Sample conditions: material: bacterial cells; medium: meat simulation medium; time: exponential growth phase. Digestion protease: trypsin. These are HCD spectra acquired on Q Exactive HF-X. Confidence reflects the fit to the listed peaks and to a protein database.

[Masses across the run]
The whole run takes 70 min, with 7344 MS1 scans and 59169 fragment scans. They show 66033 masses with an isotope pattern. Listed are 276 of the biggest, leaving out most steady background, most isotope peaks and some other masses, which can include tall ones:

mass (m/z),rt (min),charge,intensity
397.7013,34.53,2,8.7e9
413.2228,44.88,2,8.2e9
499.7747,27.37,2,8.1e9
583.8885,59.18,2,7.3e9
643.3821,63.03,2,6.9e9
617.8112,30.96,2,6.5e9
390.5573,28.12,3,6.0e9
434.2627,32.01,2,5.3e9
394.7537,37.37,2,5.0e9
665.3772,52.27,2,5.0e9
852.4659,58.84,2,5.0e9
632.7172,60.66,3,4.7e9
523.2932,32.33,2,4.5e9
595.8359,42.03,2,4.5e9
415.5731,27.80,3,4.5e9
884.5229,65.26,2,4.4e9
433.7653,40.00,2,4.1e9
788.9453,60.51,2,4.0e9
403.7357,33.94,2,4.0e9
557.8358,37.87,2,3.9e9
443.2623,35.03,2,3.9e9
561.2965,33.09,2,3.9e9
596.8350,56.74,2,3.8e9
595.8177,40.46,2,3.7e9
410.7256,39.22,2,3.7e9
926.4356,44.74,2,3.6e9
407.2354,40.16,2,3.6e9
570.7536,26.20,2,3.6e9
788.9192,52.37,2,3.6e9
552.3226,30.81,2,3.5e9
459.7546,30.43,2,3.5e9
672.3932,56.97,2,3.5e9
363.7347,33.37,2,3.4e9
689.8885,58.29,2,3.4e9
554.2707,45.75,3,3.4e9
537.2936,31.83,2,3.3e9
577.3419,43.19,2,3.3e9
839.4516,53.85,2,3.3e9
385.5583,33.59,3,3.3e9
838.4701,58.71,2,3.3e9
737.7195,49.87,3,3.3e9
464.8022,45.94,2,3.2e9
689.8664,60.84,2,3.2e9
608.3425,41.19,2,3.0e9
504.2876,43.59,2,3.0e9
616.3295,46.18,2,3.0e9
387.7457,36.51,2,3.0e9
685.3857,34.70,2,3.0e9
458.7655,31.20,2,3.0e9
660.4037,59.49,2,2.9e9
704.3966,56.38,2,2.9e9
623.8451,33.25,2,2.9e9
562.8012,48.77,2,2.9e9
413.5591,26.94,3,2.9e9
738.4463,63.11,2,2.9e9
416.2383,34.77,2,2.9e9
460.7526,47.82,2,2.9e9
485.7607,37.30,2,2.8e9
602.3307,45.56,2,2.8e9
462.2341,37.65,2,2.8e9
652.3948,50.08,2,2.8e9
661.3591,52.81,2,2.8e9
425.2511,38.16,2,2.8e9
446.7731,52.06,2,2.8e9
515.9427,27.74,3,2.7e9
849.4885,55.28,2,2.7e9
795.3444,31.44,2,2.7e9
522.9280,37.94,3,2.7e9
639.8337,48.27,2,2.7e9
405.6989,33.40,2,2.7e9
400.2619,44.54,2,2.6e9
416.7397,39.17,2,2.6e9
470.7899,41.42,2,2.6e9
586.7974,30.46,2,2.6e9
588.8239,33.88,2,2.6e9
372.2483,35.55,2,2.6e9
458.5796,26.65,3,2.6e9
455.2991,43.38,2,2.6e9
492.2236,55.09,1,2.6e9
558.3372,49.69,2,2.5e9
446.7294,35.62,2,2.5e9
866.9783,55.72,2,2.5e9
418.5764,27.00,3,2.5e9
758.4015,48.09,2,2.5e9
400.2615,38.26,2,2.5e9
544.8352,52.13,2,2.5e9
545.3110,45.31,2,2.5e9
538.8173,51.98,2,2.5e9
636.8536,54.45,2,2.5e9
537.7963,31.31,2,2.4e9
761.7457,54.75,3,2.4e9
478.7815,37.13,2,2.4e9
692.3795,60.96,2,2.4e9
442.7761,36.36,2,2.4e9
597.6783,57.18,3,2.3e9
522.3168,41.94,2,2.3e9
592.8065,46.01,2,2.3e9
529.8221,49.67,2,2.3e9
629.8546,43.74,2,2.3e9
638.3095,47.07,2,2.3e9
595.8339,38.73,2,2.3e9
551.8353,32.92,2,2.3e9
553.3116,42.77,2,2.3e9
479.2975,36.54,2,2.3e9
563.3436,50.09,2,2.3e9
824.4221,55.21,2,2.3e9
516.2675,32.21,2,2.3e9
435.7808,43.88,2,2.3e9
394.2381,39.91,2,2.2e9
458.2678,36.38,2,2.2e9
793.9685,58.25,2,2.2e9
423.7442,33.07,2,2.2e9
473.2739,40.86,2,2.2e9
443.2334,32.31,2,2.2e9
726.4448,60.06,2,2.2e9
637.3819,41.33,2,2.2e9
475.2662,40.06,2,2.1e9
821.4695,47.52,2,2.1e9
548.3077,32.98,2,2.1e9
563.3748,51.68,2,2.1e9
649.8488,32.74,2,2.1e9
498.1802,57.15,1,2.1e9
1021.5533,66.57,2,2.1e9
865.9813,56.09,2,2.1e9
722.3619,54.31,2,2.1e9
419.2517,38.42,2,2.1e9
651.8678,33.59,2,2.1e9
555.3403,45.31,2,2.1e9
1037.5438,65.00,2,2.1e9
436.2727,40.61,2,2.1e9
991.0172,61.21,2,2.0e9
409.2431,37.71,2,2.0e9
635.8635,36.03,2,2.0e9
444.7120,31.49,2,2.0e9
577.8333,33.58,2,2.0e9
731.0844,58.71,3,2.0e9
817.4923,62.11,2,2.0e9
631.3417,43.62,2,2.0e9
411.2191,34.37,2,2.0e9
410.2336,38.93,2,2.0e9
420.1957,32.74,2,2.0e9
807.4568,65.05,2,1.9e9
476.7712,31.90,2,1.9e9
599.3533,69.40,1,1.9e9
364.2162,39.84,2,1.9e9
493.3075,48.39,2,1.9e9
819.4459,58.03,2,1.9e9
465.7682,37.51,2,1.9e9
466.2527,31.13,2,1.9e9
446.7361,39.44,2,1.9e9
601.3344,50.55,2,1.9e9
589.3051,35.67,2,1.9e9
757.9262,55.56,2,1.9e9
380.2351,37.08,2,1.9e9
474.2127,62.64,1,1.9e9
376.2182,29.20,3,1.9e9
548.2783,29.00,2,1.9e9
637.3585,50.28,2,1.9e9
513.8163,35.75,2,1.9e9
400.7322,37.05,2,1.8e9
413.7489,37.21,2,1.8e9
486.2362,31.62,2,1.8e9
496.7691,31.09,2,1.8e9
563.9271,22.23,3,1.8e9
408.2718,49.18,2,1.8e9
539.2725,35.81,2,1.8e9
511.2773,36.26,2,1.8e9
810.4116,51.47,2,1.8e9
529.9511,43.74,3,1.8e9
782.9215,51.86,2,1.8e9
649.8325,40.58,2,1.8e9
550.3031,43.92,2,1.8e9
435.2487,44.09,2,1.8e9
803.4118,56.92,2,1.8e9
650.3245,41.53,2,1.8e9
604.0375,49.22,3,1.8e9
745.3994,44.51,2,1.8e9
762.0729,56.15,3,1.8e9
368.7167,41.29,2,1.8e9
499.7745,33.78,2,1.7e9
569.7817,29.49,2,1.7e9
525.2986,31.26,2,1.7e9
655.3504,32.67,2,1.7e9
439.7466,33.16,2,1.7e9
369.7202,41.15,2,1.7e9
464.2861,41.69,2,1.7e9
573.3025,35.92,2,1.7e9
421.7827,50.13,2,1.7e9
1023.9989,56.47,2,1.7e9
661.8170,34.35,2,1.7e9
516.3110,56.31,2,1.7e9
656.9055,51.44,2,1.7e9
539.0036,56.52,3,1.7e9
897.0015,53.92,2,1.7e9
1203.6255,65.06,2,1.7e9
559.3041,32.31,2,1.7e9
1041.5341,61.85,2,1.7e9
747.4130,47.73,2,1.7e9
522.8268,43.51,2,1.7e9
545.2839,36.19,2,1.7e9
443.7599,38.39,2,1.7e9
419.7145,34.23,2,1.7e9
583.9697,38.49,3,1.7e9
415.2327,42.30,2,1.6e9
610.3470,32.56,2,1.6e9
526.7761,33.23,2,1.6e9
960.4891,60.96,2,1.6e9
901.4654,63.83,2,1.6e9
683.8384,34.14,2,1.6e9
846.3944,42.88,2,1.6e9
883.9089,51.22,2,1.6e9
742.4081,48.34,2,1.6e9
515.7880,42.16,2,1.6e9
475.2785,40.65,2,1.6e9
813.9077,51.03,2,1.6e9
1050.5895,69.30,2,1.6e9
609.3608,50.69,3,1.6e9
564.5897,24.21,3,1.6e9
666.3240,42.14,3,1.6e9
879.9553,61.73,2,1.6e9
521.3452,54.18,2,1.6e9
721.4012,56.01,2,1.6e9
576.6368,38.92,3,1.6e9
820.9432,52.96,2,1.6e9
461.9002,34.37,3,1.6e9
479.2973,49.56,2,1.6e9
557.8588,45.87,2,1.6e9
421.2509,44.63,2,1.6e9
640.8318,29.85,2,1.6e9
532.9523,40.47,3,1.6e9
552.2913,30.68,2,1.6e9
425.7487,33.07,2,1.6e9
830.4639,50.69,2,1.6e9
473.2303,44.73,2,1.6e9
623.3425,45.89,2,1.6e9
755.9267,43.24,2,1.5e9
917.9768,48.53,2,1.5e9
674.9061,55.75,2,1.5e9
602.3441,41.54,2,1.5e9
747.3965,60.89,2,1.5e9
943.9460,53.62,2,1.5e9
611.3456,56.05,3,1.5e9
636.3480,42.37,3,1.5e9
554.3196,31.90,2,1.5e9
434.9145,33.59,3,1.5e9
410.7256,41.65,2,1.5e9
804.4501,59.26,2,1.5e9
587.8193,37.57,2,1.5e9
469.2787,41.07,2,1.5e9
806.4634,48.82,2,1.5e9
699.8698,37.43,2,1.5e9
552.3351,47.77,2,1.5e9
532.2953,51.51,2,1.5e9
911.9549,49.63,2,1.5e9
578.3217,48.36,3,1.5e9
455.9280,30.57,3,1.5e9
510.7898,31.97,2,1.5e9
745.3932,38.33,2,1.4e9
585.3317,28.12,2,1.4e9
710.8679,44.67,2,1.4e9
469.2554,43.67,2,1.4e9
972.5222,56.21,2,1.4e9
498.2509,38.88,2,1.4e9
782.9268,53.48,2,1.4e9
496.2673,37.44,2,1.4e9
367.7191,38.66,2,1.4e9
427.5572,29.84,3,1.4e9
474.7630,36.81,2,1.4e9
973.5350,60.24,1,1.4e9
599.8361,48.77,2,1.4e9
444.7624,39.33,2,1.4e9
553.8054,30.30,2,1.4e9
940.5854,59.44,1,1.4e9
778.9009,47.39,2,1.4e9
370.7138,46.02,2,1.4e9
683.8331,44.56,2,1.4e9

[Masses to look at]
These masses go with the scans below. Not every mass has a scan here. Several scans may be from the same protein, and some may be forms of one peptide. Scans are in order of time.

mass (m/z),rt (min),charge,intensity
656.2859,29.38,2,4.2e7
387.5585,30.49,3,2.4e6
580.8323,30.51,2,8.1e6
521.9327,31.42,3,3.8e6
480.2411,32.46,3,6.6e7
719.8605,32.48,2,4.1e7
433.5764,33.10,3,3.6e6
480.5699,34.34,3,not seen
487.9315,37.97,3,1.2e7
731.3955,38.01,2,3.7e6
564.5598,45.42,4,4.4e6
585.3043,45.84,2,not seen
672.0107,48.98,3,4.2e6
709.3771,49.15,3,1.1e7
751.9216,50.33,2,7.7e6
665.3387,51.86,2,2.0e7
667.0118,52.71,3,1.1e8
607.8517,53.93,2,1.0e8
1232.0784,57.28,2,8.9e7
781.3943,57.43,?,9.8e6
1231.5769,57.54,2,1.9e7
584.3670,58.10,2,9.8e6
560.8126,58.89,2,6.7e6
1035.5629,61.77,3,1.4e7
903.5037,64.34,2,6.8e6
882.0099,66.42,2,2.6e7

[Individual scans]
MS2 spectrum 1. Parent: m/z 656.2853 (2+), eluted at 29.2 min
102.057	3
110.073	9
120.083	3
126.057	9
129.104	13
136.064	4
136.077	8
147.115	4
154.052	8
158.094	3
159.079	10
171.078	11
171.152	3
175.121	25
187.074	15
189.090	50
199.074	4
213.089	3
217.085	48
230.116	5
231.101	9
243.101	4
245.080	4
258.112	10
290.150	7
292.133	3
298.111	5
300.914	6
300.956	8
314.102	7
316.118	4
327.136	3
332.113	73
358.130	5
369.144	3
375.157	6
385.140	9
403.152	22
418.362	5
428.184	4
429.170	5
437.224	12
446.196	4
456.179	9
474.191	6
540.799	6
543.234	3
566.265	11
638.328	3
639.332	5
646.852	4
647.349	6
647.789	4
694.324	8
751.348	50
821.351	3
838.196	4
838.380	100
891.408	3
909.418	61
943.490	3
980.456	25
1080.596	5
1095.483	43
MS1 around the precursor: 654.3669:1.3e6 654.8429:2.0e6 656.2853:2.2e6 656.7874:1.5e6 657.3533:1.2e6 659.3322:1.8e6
Labelled peaks: 175.121 is y1 +R, 290.150 is y2 +D, 437.224 is y3 +F, 566.265 is y4 +E, 694.324 is y5 +Q, 751.348 is y6 +G, 838.380 is y7 +S, 909.418 is y8 +A, 980.456 is y9 +A, 1095.483 is y10 +D, 217.085 is b2 +SE, 332.113 is b3 +D, 403.152 is b4 +A, 474.191 is b5 +A, 158.094 is y1-NH3, 821.351 is y7-NH3, 891.408 is y8-H2O, 199.074 is b2-H2O, 314.102 is b3-H2O, 385.140 is b4-H2O, 456.179 is b5-H2O, 189.090 is a2, 375.157 is a4, 446.196 is a5, 159.079 is int. AS, 187.074 is int. DA, 230.116 is int. AAS, 245.080 is int. ED, 258.112 is int. QE, 316.118 is int. EDA, 102.057 is immonium E, 120.083 is immonium F
Peptide: SEDAASGQEFDR [secure, 99%]

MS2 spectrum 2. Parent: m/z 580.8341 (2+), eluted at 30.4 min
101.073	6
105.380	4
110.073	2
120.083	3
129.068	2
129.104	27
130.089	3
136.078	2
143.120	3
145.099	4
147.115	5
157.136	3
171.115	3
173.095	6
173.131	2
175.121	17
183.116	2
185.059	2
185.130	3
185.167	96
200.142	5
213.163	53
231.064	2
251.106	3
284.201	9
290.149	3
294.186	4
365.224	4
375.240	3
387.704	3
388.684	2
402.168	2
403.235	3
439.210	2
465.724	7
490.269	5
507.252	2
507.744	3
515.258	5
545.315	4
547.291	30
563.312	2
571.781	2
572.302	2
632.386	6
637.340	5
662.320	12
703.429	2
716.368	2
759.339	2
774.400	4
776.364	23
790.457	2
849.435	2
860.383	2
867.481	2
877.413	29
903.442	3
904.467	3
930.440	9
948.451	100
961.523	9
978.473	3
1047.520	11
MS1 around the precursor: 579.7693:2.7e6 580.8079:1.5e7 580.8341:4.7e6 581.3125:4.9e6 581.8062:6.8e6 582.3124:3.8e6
Labelled peaks: 147.115 is y1 +K, 294.186 is y2 +F, 365.224 is y3 +A, 632.386 is y6 +PAV, 703.429 is y7 +A, 790.457 is y8 +S, 961.523 is y10 +GN, 545.315 is y11 2+ +K, 200.142 is b2 +AK, 867.481 is b10, 129.104 is y1-H2O, 130.089 is y1-NH3, 183.116 is b2-NH3, 120.083 is immonium F
Peptide: AKGNSAPAVAFK [probable, 90%]
Probably co-isolated: IVATNDGSLDR (2+, m/z 580.81): 175.121 is y1, 213.163 is b2, 284.201 is b3, 290.149 is y2, 403.235 is y3, 490.269 is y4, 547.291 is y5, 662.320 is y6, 776.364 is y7, 877.413 is y8, 948.451 is y9, 1047.520 is y10

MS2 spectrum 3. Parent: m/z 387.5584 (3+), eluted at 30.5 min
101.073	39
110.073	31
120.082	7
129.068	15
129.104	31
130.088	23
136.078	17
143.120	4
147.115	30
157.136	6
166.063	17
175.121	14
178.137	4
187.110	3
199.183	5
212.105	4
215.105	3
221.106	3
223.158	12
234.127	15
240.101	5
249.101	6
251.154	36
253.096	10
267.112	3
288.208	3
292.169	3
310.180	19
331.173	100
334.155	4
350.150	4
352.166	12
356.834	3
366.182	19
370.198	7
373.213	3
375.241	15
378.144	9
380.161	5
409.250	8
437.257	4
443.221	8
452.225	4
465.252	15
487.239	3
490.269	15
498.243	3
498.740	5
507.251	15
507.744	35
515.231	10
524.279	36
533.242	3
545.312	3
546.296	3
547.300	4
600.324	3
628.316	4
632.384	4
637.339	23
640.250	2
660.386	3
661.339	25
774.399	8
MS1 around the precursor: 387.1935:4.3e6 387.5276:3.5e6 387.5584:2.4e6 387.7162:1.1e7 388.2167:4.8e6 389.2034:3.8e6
The same neutral mass as scan 2, in a different charge state and at about the same time. Recurring here: scan 2's y1, y6 and y11 2+.
Labelled peaks: 147.115 is y1 +K, 632.384 is y6, 545.312 is y11 2+, 130.088 is y1-NH3, 221.106 is b5-NH3 2+, 120.082 is immonium F
Peptide: AKGNSAPAVAFK [probable, 90%]

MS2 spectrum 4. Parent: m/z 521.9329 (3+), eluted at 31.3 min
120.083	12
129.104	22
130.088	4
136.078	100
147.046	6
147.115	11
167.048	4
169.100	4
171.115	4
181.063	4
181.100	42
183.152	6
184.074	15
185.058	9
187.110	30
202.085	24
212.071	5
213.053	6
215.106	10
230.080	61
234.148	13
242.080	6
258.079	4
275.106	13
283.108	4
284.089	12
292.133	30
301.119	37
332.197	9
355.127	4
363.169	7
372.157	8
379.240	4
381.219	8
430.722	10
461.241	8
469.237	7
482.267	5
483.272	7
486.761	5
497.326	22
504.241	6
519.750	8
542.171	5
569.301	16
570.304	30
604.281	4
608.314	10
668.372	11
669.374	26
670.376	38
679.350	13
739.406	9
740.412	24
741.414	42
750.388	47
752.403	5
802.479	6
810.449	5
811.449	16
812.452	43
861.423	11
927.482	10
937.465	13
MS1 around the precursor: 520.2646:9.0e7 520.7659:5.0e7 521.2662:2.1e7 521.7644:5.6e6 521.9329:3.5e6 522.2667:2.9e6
Labelled peaks: none
Peptide: none found

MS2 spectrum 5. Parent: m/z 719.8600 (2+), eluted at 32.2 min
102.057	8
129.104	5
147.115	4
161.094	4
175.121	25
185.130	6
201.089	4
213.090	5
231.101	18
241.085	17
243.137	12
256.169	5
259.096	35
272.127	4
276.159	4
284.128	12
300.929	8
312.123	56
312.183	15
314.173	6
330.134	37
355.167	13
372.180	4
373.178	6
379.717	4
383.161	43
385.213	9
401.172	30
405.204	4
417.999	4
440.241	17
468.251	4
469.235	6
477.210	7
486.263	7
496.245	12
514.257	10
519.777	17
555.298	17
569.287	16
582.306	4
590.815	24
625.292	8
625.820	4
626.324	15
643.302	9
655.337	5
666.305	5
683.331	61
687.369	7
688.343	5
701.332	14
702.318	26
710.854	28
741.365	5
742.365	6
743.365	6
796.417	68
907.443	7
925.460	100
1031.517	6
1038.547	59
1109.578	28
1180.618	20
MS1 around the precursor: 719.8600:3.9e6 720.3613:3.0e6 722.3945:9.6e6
Labelled peaks: 175.121 is y1 +R, 312.183 is y2 +H, 440.241 is y3 +Q, 569.287 is y4 +E, 683.331 is y5 +N, 796.417 is y6 +I, 925.460 is y7 +E, 1038.547 is y8 +L, 519.777 is y8 2+, 1109.578 is y9 +A, 555.298 is y9 2+, 1180.618 is y10 +A, 590.815 is y10 2+, 655.337 is y11 2+ +E, 259.096 is b2 +EE, 330.134 is b3 +A, 401.172 is b4 +A, 514.257 is b5 +L, 643.302 is b6 +E, 666.305 is y5-NH3, 907.443 is y7-H2O, 582.306 is y10-NH3 2+, 241.085 is b2-H2O, 312.123 is b3-H2O, 383.161 is b4-H2O, 496.245 is b5-H2O, 625.292 is b6-H2O, 102.057 is a1, 231.101 is a2, 373.178 is a4, 486.263 is a5, 710.854 is prec-H2O 2+, 185.130 is int. AL, 201.089 is int. EA, 243.137 is int. LE, 256.169 is int. AAL, 272.127 is int. EAA, 314.173 is int. ALE, 385.213 is int. EAAL
Peptide: EEAALEINEQHR [secure, 99%]

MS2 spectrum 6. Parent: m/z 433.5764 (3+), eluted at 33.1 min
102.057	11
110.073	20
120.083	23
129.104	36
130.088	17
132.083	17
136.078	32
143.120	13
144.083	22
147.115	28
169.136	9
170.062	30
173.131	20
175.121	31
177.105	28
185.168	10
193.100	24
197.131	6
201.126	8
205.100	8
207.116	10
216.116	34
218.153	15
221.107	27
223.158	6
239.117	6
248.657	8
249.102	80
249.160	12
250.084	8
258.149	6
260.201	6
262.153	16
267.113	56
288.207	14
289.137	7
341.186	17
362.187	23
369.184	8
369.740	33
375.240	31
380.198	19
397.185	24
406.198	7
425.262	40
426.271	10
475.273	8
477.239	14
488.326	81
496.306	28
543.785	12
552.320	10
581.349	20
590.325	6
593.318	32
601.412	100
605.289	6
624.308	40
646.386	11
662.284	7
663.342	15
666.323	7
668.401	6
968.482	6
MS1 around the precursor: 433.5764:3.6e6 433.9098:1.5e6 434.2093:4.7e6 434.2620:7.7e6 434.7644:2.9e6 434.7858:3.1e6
Labelled peaks: 147.115 is y1 +K, 218.153 is y2 +A, 605.289 is y5 +EEE, 543.785 is y9 2+, 593.318 is y10 2+ +V, 581.349 is b5, 129.104 is y1-H2O, 130.088 is y1-NH3, 201.126 is y2-NH3, 185.168 is a2, 102.057 is immonium E
Peptide: IVRPDIEEEAK [probable, 90%]

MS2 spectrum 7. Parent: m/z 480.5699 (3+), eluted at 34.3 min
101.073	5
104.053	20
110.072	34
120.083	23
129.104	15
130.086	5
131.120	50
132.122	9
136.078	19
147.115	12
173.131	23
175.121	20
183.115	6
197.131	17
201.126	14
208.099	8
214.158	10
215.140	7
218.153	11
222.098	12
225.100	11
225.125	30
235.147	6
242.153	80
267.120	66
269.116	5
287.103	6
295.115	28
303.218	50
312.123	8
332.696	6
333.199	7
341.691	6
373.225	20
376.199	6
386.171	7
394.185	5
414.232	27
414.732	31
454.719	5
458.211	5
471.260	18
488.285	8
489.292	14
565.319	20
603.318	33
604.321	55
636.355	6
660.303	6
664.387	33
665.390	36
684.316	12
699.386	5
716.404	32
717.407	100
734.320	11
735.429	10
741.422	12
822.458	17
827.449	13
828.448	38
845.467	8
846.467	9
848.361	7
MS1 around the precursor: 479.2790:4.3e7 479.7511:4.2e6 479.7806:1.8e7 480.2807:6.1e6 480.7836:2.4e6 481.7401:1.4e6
Labelled peaks: none
Peptide: not identified

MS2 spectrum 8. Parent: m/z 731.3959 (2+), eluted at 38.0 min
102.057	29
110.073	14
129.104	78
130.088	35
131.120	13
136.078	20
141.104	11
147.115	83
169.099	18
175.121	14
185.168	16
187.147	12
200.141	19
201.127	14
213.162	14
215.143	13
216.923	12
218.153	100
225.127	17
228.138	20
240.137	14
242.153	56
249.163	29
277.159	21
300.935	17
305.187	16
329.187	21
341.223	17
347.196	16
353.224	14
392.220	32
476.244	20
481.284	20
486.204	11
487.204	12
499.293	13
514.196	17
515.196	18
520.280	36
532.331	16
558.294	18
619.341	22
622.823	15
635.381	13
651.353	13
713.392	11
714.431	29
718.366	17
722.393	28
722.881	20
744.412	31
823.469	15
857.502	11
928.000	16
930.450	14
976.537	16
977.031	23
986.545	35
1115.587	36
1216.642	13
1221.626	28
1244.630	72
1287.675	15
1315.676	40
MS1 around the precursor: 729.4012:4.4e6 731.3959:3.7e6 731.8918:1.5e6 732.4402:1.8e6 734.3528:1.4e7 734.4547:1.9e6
Against scan 6, this peptide measures about 163.07 Da heavier. The peaks in common include scan 6's y1 and y2. Shifted by that mass: that scan's b5 to 744.412 (b6 here).
Labelled peaks: 147.115 is y1 +K, 218.153 is y2 +A, 347.196 is y3 +E, 476.244 is y4 +E, 718.366 is y6 +IE, 930.450 is y8 +PD, 277.159 is b2 +YI, 532.331 is b4 +VR, 744.412 is b6 +PD, 857.502 is b7 +I, 986.545 is b8 +E, 1115.587 is b9 +E, 558.294 is b9 2+, 1244.630 is b10 +E, 622.823 is b10 2+, 1315.676 is b11 +A, 129.104 is y1-H2O, 130.088 is y1-NH3, 200.141 is y2-H2O, 201.127 is y2-NH3, 329.187 is y3-H2O, 249.163 is a2, 1216.642 is a10, 1287.675 is a11, 722.393 is prec-H2O 2+, 722.881 is prec-NH3 2+, 185.168 is int. IV-CO, 213.162 is int. IV, 102.057 is immonium E, 136.078 is immonium Y
Peptide: YIVRPDIEEEAK [secure, 99%]

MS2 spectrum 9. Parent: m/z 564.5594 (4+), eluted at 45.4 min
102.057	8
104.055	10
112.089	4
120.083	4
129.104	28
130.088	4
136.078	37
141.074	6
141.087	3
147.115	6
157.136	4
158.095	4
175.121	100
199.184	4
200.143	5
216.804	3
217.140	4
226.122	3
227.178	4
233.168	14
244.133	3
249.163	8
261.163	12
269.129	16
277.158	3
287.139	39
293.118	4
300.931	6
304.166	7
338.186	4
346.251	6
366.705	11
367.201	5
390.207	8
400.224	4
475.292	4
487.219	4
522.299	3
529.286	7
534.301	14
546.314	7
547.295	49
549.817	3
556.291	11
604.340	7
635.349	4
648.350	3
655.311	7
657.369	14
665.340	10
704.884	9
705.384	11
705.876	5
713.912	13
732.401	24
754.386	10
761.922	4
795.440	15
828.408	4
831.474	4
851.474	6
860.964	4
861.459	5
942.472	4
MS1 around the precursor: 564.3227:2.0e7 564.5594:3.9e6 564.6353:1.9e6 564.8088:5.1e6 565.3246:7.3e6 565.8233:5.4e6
Labelled peaks: 147.115 is y1 +K, 346.251 is y3 +AK, 475.292 is y4 +E, 604.340 is y5 +E, 367.201 is y6 2+ +E, 657.369 is y11 2+, 713.912 is y12 2+ +I, 795.440 is y13 2+ +Y, 860.964 is y14 2+ +M, 534.301 is b4, 665.340 is b5 +M, 828.408 is b6 +Y, 704.884 is b11 2+, 129.104 is y1-H2O, 130.088 is y1-NH3, 102.057 is immonium E, 104.055 is immonium M, 112.089 is immonium R-NH3, 136.078 is immonium Y, 705.384 is b11 2+ 13C, 861.459 is y14 2+ 13C
Peptide: KYEIMYIVRPDIEEEAKK as its M+1 isotope [probable, 90%]

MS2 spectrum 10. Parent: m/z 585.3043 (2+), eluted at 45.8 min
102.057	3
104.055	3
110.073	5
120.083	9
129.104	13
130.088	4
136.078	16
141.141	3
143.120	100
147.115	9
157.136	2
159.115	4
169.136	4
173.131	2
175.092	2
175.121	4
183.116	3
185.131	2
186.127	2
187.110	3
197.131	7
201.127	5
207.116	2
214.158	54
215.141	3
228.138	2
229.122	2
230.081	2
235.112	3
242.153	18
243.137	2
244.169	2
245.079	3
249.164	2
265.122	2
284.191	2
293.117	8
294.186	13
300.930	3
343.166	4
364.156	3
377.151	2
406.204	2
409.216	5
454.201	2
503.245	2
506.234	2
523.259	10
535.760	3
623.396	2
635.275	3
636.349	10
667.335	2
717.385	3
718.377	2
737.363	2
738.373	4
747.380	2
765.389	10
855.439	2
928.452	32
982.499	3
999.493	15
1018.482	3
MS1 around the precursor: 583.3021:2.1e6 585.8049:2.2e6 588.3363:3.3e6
Labelled peaks: 147.115 is y1 +K, 294.186 is y2 +F, 409.216 is y3 +D, 523.259 is y4 +N, 636.349 is y5 +I, 765.389 is y6 +E, 928.452 is y7 +Y, 999.493 is y8 +A, 242.153 is b2 +(cam)-LA, 129.104 is y1-H2O, 130.088 is y1-NH3, 506.234 is y4-NH3, 747.380 is y6-H2O, 143.120 is a1, 214.158 is a2, 207.116 is int. AY-CO, 215.141 is int. EI-CO, 228.138 is int. IN, 230.081 is int. ND, 235.112 is int. AY, 243.137 is int. EI, 265.122 is int. YE-CO, 293.117 is int. YE, 343.166 is int. IND, 364.156 is int. AYE, 377.151 is int. NDF, 406.204 is int. YEI, 102.057 is immonium E, 120.083 is immonium F, 136.078 is immonium Y
Peptide: (cam)-LAYEINDFK [probable, 85%]

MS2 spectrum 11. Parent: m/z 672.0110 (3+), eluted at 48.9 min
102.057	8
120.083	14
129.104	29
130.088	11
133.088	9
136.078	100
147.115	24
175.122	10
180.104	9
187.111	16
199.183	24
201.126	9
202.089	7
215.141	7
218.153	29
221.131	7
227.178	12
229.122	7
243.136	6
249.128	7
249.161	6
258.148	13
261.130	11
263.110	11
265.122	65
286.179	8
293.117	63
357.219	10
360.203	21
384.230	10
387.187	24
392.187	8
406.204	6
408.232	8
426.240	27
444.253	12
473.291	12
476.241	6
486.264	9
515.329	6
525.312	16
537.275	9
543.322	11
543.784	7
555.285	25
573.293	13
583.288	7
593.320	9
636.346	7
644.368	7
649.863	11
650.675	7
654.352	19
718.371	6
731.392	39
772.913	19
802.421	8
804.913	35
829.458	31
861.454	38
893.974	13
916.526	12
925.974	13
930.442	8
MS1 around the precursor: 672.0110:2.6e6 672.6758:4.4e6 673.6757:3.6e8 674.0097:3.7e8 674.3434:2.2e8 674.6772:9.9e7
Relative to scan 8, this peptide measures about 552.23 Da heavier. Shared peaks include that scan's y1, y2, y4 and y6.
Labelled peaks: 147.115 is y1 +K, 218.153 is y2 +A, 476.241 is y4 +EE, 718.371 is y6 +IE, 543.784 is y9 2+ +RPD, 593.320 is y10 2+ +V, 649.863 is y11 2+ +I, 731.392 is y12 2+ +Y, 804.913 is y13 2+ +M(ox), 861.454 is y14 2+ +I, 925.974 is y15 2+ +E, 293.117 is b2 +YE, 406.204 is b3 +I, 129.104 is y1-H2O, 130.088 is y1-NH3, 201.126 is y2-NH3, 772.913 is y13-CH4SO 2+, 829.458 is y14-CH4SO 2+, 893.974 is y15-CH4SO 2+, 265.122 is a2, 650.675 is prec-CH4SO 3+, 215.141 is int. EI-CO, 229.122 is int. DI, 243.136 is int. EI, 261.130 is int. IM(ox), 102.057 is immonium E, 136.078 is immonium Y
Peptide: YEIM(ox)YIVRPDIEEEAK [secure, 99%]

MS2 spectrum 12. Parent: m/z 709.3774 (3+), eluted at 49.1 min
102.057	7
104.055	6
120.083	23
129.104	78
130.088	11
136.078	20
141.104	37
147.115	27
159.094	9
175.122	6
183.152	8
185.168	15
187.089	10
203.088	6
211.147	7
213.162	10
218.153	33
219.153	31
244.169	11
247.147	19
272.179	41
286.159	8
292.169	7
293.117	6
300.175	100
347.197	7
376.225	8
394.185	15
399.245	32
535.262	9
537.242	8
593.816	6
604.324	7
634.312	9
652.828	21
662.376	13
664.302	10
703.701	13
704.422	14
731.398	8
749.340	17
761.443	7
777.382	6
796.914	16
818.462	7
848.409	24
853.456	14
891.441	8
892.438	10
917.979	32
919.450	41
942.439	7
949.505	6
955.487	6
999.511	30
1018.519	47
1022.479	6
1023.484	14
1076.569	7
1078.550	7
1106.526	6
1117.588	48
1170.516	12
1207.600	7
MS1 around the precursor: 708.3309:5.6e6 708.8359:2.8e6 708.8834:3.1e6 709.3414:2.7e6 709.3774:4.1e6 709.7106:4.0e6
Relative to scan 8, the neutral mass is about 664.33 Da heavier. Shared peaks include that scan's y1, y2 and y3.
Labelled peaks: 147.115 is y1 +K, 218.153 is y2 +A, 347.197 is y3 +E, 731.398 is y12 2+, 796.914 is y13 2+ +M, 853.456 is y14 2+ +I, 917.979 is y15 2+ +E, 999.511 is y16 2+ +Y, 292.169 is b2 +KY, 129.104 is y1-H2O, 130.088 is y1-NH3, 703.701 is prec-NH3 3+, 537.242 is int. YEIM, 102.057 is immonium E, 104.055 is immonium M, 136.078 is immonium Y
Peptide: KYEIMYIVRPDIEEEAK [probable, 90%]
Probably co-isolated: IWVVAVDEETQK (2+, m/z 708.88): 300.175 is b2, 376.225 is y3, 399.245 is b3, 634.312 is y5, 749.340 is y6, 848.409 is y7, 919.450 is y8, 1018.519 is y9, 1117.588 is y10

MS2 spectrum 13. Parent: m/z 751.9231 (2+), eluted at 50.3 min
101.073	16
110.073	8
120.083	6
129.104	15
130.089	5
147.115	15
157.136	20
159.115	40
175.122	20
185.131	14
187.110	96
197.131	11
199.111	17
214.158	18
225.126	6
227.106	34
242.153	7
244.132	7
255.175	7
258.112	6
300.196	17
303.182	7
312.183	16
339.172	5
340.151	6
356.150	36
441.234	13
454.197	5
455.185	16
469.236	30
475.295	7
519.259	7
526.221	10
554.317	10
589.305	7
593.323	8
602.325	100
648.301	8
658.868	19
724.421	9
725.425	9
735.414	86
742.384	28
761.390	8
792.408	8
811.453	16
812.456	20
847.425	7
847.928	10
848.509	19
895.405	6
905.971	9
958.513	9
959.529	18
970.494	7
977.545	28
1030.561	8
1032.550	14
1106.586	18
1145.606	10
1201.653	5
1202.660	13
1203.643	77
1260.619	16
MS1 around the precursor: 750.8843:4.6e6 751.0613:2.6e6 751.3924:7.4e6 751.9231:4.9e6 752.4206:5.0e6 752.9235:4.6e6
Labelled peaks: 147.115 is y1 +K, 475.295 is y5, 735.414 is y7 +PY, 977.545 is y9 +EL, 1106.586 is y10 +E, 1203.643 is y11 +P, 602.325 is y11 2+, 658.868 is y12 2+ +L, 187.110 is b2 +SV, 300.196 is b3 +L, 129.104 is y1-H2O, 130.089 is y1-NH3, 959.529 is y9-H2O, 593.323 is y11-H2O 2+, 159.115 is a2, 199.111 is int. PE-CO, 227.106 is int. PE, 356.150 is int. PEE, 469.236 is int. LPEE, 589.305 is int. PYGTAV
Peptide: SVLPEELPYGTAVK [secure, 99%]
Probably co-isolated: LAQEVQGNEHISALIESEQR (3+, m/z 751.06): 175.122 is y1, 185.131 is b2, 303.182 is y2, 519.259 is y4, 648.301 is y5, 761.390 is y6, 1032.550 is y9

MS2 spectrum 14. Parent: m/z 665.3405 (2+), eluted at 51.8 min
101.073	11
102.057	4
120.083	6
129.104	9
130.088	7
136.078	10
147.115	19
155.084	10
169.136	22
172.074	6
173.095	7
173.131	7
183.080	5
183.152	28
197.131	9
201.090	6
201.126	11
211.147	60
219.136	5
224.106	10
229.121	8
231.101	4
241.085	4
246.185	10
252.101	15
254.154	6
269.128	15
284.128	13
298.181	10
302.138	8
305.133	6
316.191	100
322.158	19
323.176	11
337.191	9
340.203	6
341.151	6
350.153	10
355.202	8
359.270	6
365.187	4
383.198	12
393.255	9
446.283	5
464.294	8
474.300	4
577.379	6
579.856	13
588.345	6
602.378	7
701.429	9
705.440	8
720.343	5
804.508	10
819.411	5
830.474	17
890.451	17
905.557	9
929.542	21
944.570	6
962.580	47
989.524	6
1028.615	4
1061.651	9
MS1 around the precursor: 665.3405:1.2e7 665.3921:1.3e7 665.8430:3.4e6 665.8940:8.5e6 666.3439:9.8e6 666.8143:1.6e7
Labelled peaks: 720.343 is y6, 819.411 is y7 +V, 890.451 is y8 +A, 989.524 is y9 +V, 341.151 is b3 +DPQ, 101.073 is immonium Q, 102.057 is immonium E
Peptide: DPQVAVDELMGR [probable, 90%]
Probably co-isolated: NGPVGTVQLAFVK (2+, m/z 665.39): 147.115 is y1, 172.074 is b2, 246.185 is y2, 269.128 is b3, 393.255 is y3, 464.294 is y4, 577.379 is y5, 705.440 is y6, 804.508 is y7, 905.557 is y8, 962.580 is y9, 1061.651 is y10

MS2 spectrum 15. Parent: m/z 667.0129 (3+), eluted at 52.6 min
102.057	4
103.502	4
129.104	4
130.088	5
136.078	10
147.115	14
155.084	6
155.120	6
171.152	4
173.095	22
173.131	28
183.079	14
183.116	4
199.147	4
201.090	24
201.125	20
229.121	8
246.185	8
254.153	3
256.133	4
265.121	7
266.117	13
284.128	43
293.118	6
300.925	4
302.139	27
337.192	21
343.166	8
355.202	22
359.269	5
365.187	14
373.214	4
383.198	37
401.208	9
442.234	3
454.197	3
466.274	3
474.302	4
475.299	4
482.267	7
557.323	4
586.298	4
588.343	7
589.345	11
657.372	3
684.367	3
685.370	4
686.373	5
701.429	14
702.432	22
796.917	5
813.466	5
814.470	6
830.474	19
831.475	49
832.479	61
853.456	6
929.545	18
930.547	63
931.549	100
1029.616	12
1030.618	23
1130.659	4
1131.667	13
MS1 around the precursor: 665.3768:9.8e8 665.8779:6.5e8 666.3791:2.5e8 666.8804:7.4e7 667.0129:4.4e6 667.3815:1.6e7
Labelled peaks: none
Peptide: unidentified

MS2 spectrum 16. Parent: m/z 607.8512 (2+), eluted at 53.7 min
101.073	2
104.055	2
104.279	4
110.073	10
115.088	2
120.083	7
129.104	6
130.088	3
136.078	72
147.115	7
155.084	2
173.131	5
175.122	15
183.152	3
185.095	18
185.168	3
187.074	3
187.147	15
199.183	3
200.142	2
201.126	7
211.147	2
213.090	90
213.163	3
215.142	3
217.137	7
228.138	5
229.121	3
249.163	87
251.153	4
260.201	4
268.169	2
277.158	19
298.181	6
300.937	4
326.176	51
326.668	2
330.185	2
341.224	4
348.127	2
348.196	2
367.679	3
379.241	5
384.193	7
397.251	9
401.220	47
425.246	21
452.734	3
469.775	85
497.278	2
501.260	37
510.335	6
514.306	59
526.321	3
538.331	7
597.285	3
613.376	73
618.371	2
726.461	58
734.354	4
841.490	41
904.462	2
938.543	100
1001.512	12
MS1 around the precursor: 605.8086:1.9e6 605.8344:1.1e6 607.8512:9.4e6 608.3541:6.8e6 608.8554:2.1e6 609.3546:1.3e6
Labelled peaks: 175.122 is y1 +R, 401.220 is y3 +PE, 514.306 is y4 +L, 613.376 is y5 +V, 726.461 is y6 +I, 841.490 is y7 +D, 938.543 is y8 +P, 469.775 is y8 2+, 526.321 is y9 2+ +L, 277.158 is b2 +YL, 384.193 is y3-NH3, 497.278 is y4-NH3, 249.163 is a2, 183.152 is int. LP-CO, 185.095 is int. PD-CO, 185.168 is int. IV-CO, 201.126 is int. DI-CO, 211.147 is int. LP, 213.090 is int. PD, 213.163 is int. IV, 229.121 is int. DI, 326.176 is int. LPD, 425.246 is int. PDIV, 538.331 is int. PDIVL, 136.078 is immonium Y
Peptide: YLPDIVLPER [secure, 99%]

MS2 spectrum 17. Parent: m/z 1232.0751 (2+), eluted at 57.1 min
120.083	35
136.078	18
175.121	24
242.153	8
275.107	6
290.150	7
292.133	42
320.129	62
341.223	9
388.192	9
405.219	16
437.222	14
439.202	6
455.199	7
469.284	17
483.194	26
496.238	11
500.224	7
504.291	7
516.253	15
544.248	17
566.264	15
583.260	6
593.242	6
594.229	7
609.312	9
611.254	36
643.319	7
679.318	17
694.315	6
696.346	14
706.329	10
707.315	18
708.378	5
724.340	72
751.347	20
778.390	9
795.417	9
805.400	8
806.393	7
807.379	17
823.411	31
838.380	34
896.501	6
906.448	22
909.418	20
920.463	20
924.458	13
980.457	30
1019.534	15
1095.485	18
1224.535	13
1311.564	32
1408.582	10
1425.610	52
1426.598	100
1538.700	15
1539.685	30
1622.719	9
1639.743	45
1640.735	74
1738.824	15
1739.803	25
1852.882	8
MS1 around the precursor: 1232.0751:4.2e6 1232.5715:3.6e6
Labelled peaks: 175.121 is y1 +R, 290.150 is y2 +D, 437.222 is y3 +F, 566.264 is y4 +E, 751.347 is y6 +GQ, 838.380 is y7 +S, 909.418 is y8 +A, 980.457 is y9 +A, 1095.485 is y10 +D, 1224.535 is y11 +E, 1311.564 is y12 +S, 1425.610 is y13 +N, 1538.700 is y14 +I, 1639.743 is y15 +T, 1738.824 is y16 +V, 320.129 is b3 +DGF, 483.194 is b4 +Y, 611.254 is b5 +Q, 724.340 is b6 +L, 823.411 is b7 +V, 924.458 is b8 +T, 1408.582 is y13-NH3, 1622.719 is y15-NH3, 593.242 is b5-H2O, 594.229 is b5-NH3, 706.329 is b6-H2O, 707.315 is b6-NH3, 805.400 is b7-H2O, 906.448 is b8-H2O, 1019.534 is b9-H2O, 292.133 is a3, 455.199 is a4, 583.260 is a5, 696.346 is a6, 795.417 is a7, 242.153 is int. QL, 341.223 is int. QLV, 405.219 is int. YQL, 439.202 is int. FYQ, 504.291 is int. YQLV, 120.083 is immonium F, 136.078 is immonium Y, 1640.735 is y15 13C
Peptide: DGFYQLVTINSEDAASGQEFDR as its M+1 isotope [favoured, 75%]; alternatively DGFYQLVTIN(deam)SEDAASGQEFDR [outside chance, 10%]
Either deamidation, or the instrument picked a heavier isotope.

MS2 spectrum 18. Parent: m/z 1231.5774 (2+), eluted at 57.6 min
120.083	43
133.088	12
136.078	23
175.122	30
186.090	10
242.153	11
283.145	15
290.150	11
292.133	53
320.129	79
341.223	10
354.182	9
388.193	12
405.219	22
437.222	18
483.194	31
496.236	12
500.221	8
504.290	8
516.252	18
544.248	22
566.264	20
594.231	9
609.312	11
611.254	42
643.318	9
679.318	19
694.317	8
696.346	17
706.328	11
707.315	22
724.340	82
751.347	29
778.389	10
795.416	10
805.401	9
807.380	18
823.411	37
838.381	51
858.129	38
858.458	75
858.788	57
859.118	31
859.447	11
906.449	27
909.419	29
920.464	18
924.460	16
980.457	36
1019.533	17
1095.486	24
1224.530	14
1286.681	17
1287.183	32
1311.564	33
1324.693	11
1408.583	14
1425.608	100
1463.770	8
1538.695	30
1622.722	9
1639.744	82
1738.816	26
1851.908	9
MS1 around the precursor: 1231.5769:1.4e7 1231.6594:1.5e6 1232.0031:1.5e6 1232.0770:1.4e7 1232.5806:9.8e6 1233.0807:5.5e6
Relative to scan 1, the neutral mass is about 1150.58 Da heavier. Recurring here: that scan's y2, y3, y4, y6, y7, y8, y9 and y10.
Labelled peaks: 175.122 is y1 +R, 290.150 is y2 +D, 437.222 is y3 +F, 566.264 is y4 +E, 751.347 is y6 +GQ, 838.381 is y7 +S, 909.419 is y8 +A, 980.457 is y9 +A, 1095.486 is y10 +D, 1224.530 is y11 +E, 1311.564 is y12 +S, 1425.608 is y13 +N, 1538.695 is y14 +I, 1639.744 is y15 +T, 1738.816 is y16 +V, 1851.908 is y17 +L, 320.129 is b3 +DGF, 483.194 is b4 +Y, 611.254 is b5 +Q, 724.340 is b6 +L, 823.411 is b7 +V, 924.460 is b8 +T, 1408.583 is y13-NH3, 1622.722 is y15-NH3, 594.231 is b5-NH3, 706.328 is b6-H2O, 707.315 is b6-NH3, 805.401 is b7-H2O, 906.449 is b8-H2O, 1019.533 is b9-H2O, 292.133 is a3, 696.346 is a6, 795.416 is a7, 186.090 is int. GQ, 242.153 is int. QL, 341.223 is int. QLV, 405.219 is int. YQL, 504.290 is int. YQLV, 120.083 is immonium F, 136.078 is immonium Y
Peptide: DGFYQLVTINSEDAASGQEFDR [secure, 99%]

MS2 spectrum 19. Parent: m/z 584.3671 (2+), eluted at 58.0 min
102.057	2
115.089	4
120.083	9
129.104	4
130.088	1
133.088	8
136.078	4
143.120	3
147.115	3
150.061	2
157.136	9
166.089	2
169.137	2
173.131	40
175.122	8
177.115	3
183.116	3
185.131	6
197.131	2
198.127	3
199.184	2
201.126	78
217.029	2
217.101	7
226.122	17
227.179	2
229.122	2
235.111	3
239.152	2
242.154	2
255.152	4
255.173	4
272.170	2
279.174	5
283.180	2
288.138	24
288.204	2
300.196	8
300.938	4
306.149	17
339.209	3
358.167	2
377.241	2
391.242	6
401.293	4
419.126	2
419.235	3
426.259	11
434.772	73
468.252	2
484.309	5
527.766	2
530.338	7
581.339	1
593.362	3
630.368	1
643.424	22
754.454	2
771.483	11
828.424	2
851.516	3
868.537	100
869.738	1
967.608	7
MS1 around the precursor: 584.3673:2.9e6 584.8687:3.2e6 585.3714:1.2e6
Labelled peaks: 175.122 is y1 +R, 288.204 is y2 +L, 401.293 is y3 +L, 530.338 is y4 +E, 643.424 is y5 +L, 771.483 is y6 +Q, 868.537 is y7 +P, 434.772 is y7 2+, 967.608 is y8 +V, 484.309 is y8 2+, 201.126 is b2 +SL, 300.196 is b3 +V, 754.454 is y6-NH3, 377.241 is y6-H2O 2+, 851.516 is y7-NH3, 426.259 is y7-NH3 2+, 183.116 is b2-H2O, 173.131 is a2, 169.137 is int. VP-CO, 197.131 is int. VP, 198.127 is int. PQ-CO, 199.184 is int. LL-CO, 226.122 is int. PQ, 227.179 is int. LL, 242.154 is int. QL, 339.209 is int. PQL, 468.252 is int. PQLE, 581.339 is int. PQLEL, 102.057 is immonium E
Peptide: SLVPQLELLR [secure, 99%]

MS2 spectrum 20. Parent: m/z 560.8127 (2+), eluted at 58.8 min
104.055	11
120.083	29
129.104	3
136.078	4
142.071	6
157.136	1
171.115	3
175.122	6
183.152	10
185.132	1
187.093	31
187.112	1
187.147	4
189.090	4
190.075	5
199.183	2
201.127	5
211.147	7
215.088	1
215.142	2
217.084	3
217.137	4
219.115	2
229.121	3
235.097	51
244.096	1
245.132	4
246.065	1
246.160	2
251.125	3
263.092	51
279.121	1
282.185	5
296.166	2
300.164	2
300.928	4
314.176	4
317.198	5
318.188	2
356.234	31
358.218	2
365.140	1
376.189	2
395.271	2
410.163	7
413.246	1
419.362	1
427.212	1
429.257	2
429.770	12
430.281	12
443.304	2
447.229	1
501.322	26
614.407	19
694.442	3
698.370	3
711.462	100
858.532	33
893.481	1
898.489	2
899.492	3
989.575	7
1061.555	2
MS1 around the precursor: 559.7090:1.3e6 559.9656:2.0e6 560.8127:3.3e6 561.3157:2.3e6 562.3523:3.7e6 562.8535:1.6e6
Labelled peaks: 175.122 is y1 +R, 246.160 is y2 +A, 317.198 is y3 +A, 430.281 is y4 +I, 501.322 is y5 +A, 614.407 is y6 +L, 711.462 is y7 +P, 356.234 is y7 2+, 858.532 is y8 +F, 429.770 is y8 2+, 989.575 is y9 +M, 263.092 is b2 +MM, 410.163 is b3 +F, 235.097 is a2, 157.136 is int. LA-CO, 183.152 is int. PL-CO, 185.132 is int. LA, 211.147 is int. PL, 217.137 is int. FP-CO, 245.132 is int. FP, 251.125 is int. MF-CO, 279.121 is int. MF, 282.185 is int. PLA, 358.218 is int. FPL, 395.271 is int. PLAI, 429.257 is int. FPLA, 104.055 is immonium M, 120.083 is immonium F
Peptide: MMFPLAIAAR [secure, 99%]

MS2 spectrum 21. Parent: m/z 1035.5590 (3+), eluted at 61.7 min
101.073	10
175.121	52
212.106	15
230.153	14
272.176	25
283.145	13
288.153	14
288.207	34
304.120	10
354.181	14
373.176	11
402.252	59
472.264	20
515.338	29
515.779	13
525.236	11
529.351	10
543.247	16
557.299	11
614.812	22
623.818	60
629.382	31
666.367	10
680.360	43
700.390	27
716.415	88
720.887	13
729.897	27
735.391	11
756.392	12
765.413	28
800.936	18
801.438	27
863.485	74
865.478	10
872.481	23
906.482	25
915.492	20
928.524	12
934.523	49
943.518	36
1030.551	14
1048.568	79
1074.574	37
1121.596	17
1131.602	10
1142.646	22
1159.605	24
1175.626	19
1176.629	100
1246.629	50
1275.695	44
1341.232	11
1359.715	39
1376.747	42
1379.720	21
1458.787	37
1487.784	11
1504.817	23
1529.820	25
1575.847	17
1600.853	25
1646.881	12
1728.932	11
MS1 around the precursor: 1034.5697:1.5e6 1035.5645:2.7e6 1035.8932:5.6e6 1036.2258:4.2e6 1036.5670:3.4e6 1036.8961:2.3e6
Labelled peaks: 175.121 is y1 +R, 288.207 is y2 +L, 402.252 is y3 +N, 515.338 is y4 +L, 629.382 is y5 +N, 716.415 is y6 +S, 863.485 is y7 +F, 934.523 is y8 +A, 1048.568 is y9 +N, 1176.629 is y10 +Q, 1275.695 is y11 +V, 1376.747 is y12 +T, 1504.817 is y13 +Q, 1575.847 is y14 +A, 1646.881 is y15 +A, 288.153 is b2 +RM, 700.390 is b6, 801.438 is b7 +T, 872.481 is b8 +A, 943.518 is b9 +A, 472.264 is b9 2+, 1030.551 is b10 +S, 515.779 is b10 2+, 1131.602 is b11 +T, 1246.629 is b12 +D, 623.818 is b12 2+, 1359.715 is b13 +I, 680.360 is b13 2+, 1458.787 is b14 +V, 729.897 is b14 2+, 1529.820 is b15 +A, 765.413 is b15 2+, 1600.853 is b16 +A, 800.936 is b16 2+, 915.492 is b18 2+ +QT, 1121.596 is b22 2+, 1159.605 is y10-NH3, 1487.784 is y13-NH3, 1728.932 is y16-NH3, 557.299 is b11-H2O 2+, 614.812 is b12-H2O 2+, 720.887 is b14-H2O 2+, 906.482 is b18-H2O 2+, 304.120 is int. STD, 101.073 is immonium Q
Peptide: RMPTTLTAASTDIVAAQTVQNAFSNLNLR [secure, 99%]

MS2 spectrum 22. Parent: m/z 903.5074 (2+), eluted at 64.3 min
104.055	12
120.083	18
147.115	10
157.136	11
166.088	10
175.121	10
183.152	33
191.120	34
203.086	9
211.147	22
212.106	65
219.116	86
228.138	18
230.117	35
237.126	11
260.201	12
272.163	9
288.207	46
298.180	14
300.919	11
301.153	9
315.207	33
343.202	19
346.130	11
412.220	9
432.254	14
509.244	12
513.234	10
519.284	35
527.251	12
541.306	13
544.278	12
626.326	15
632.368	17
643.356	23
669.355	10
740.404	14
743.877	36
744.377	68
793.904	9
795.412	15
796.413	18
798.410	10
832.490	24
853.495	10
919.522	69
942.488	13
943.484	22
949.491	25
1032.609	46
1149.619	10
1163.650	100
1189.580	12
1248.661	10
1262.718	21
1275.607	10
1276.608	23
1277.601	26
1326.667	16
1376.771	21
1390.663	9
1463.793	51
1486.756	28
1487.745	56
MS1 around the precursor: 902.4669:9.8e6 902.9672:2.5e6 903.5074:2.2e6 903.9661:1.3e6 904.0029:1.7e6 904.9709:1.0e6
Labelled peaks: 147.115 is y1 +K, 260.201 is y2 +L, 432.254 is y4 +GD, 519.284 is y5 +S, 632.368 is y6 +L, 832.490 is y8 +SL, 919.522 is y9 +S, 1032.609 is y10 +L, 1163.650 is y11 +M, 1262.718 is y12 +V, 1376.771 is y13 +N, 1463.793 is y14 +S, 230.117 is b3 +ASA, 343.202 is b4 +I, 544.278 is b6 +SN, 643.356 is b7 +V, 212.106 is b3-H2O, 527.251 is b6-NH3, 626.326 is b7-NH3, 315.207 is a4, 272.163 is int. SAI, 301.153 is int. SNV, 104.055 is immonium M
Peptide: ASAISNVMLSSLLSGDLK [probable, 90%]

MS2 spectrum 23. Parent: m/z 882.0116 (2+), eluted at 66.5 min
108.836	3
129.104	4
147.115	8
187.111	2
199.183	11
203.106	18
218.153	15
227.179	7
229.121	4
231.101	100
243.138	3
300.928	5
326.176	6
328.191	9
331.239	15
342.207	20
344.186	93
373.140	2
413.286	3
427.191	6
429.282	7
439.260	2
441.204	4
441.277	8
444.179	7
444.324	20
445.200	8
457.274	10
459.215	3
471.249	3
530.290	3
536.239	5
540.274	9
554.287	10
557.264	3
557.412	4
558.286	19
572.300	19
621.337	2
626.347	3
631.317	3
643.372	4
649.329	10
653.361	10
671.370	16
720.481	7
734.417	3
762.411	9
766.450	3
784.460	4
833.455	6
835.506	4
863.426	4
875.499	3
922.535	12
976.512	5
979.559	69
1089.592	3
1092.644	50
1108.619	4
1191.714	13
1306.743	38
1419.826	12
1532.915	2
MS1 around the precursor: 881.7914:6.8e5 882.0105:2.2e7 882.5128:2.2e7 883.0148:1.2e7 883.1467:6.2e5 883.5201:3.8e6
Labelled peaks: 147.115 is y1 +K, 218.153 is y2 +A, 331.239 is y3 +L, 444.324 is y4 +L, 557.412 is y5 +I, 720.481 is y6 +Y, 835.506 is y7 +D, 922.535 is y8 +S, 979.559 is y9 +G, 1092.644 is y10 +L, 1191.714 is y11 +V, 1306.743 is y12 +D, 1419.826 is y13 +I, 1532.915 is y14 +L, 231.101 is b2 +TE, 344.186 is b3 +L, 457.274 is b4 +I, 572.300 is b5 +D, 671.370 is b6 +V, 784.460 is b7 +L, 129.104 is y1-H2O, 326.176 is b3-H2O, 439.260 is b4-H2O, 554.287 is b5-H2O, 653.361 is b6-H2O, 766.450 is b7-H2O, 203.106 is a2, 643.372 is a6, 199.183 is int. LI-CO, 227.179 is int. LI, 229.121 is int. ID, 243.138 is int. EL, 328.191 is int. IDV, 342.207 is int. LID, 441.277 is int. LIDV, 471.249 is int. ELID
Peptide: TELIDVLGSDYILLAK [secure, 99%]

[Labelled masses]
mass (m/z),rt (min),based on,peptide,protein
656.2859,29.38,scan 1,SEDAASGQEFDR,rpsF
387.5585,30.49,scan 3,AKGNSAPAVAFK,oppB
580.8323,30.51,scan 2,AKGNSAPAVAFK,oppB
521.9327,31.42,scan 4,unlabelled,-
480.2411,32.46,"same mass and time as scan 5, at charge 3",EEAALEINEQHR,gpsA
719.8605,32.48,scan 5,EEAALEINEQHR,gpsA
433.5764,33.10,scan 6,IVRPDIEEEAK,rpsF
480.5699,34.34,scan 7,unlabelled,-
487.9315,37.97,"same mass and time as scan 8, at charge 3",YIVRPDIEEEAK,rpsF
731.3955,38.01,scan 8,YIVRPDIEEEAK,rpsF
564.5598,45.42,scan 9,KYEIMYIVRPDIEEEAKK as its M+1 isotope,rpsF
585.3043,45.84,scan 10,(cam)-LAYEINDFK,rpsF
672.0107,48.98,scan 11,YEIM(ox)YIVRPDIEEEAK,rpsF
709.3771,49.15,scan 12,KYEIMYIVRPDIEEEAK,rpsF
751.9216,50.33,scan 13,SVLPEELPYGTAVK,thrB
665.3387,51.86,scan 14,DPQVAVDELMGR,gpsA
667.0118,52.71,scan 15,unlabelled,-
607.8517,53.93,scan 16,YLPDIVLPER,gpsA
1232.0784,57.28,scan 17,DGFYQLVTINSEDAASGQEFDR as its M+1 isotope (uncertain),rpsF
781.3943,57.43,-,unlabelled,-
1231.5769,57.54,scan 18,DGFYQLVTINSEDAASGQEFDR,rpsF
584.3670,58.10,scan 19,SLVPQLELLR,thrB
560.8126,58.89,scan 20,MMFPLAIAAR,oppB
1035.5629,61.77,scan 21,RMPTTLTAASTDIVAAQTVQNAFSNLNLR,gpsA
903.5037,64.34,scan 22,ASAISNVMLSSLLSGDLK,thrB
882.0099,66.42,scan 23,TELIDVLGSDYILLAK,oppB

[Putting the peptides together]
- Scans 1, 6, 8, 9, 10, 11, 12, 17 and 18: 8 peptides of Small ribosomal subunit protein bS6 (rpsF, A0A1D2L7S2). These scans cover residues 3-20 and 47-77 of its 96 residues.
- Scans 2, 3, 20 and 23: 3 peptides of ABC transporter permease (oppB, A0A1D2K328). These scans cover residues 180-189 and 193-220 of its 309 residues.
- Scans 5, 14, 16 and 21: 4 peptides of Glycerol-3-phosphate dehydrogenase [NAD(P)+] (gpsA, A0A291C1L3). These scans cover residues 36-47, 51-60, 149-177 and 318-329 of its 335 residues.
- Scans 13, 19 and 22: 3 peptides of Homoserine kinase (thrB, A0A2X0QYG8). These scans cover residues 171-202 and 220-229 of its 287 residues.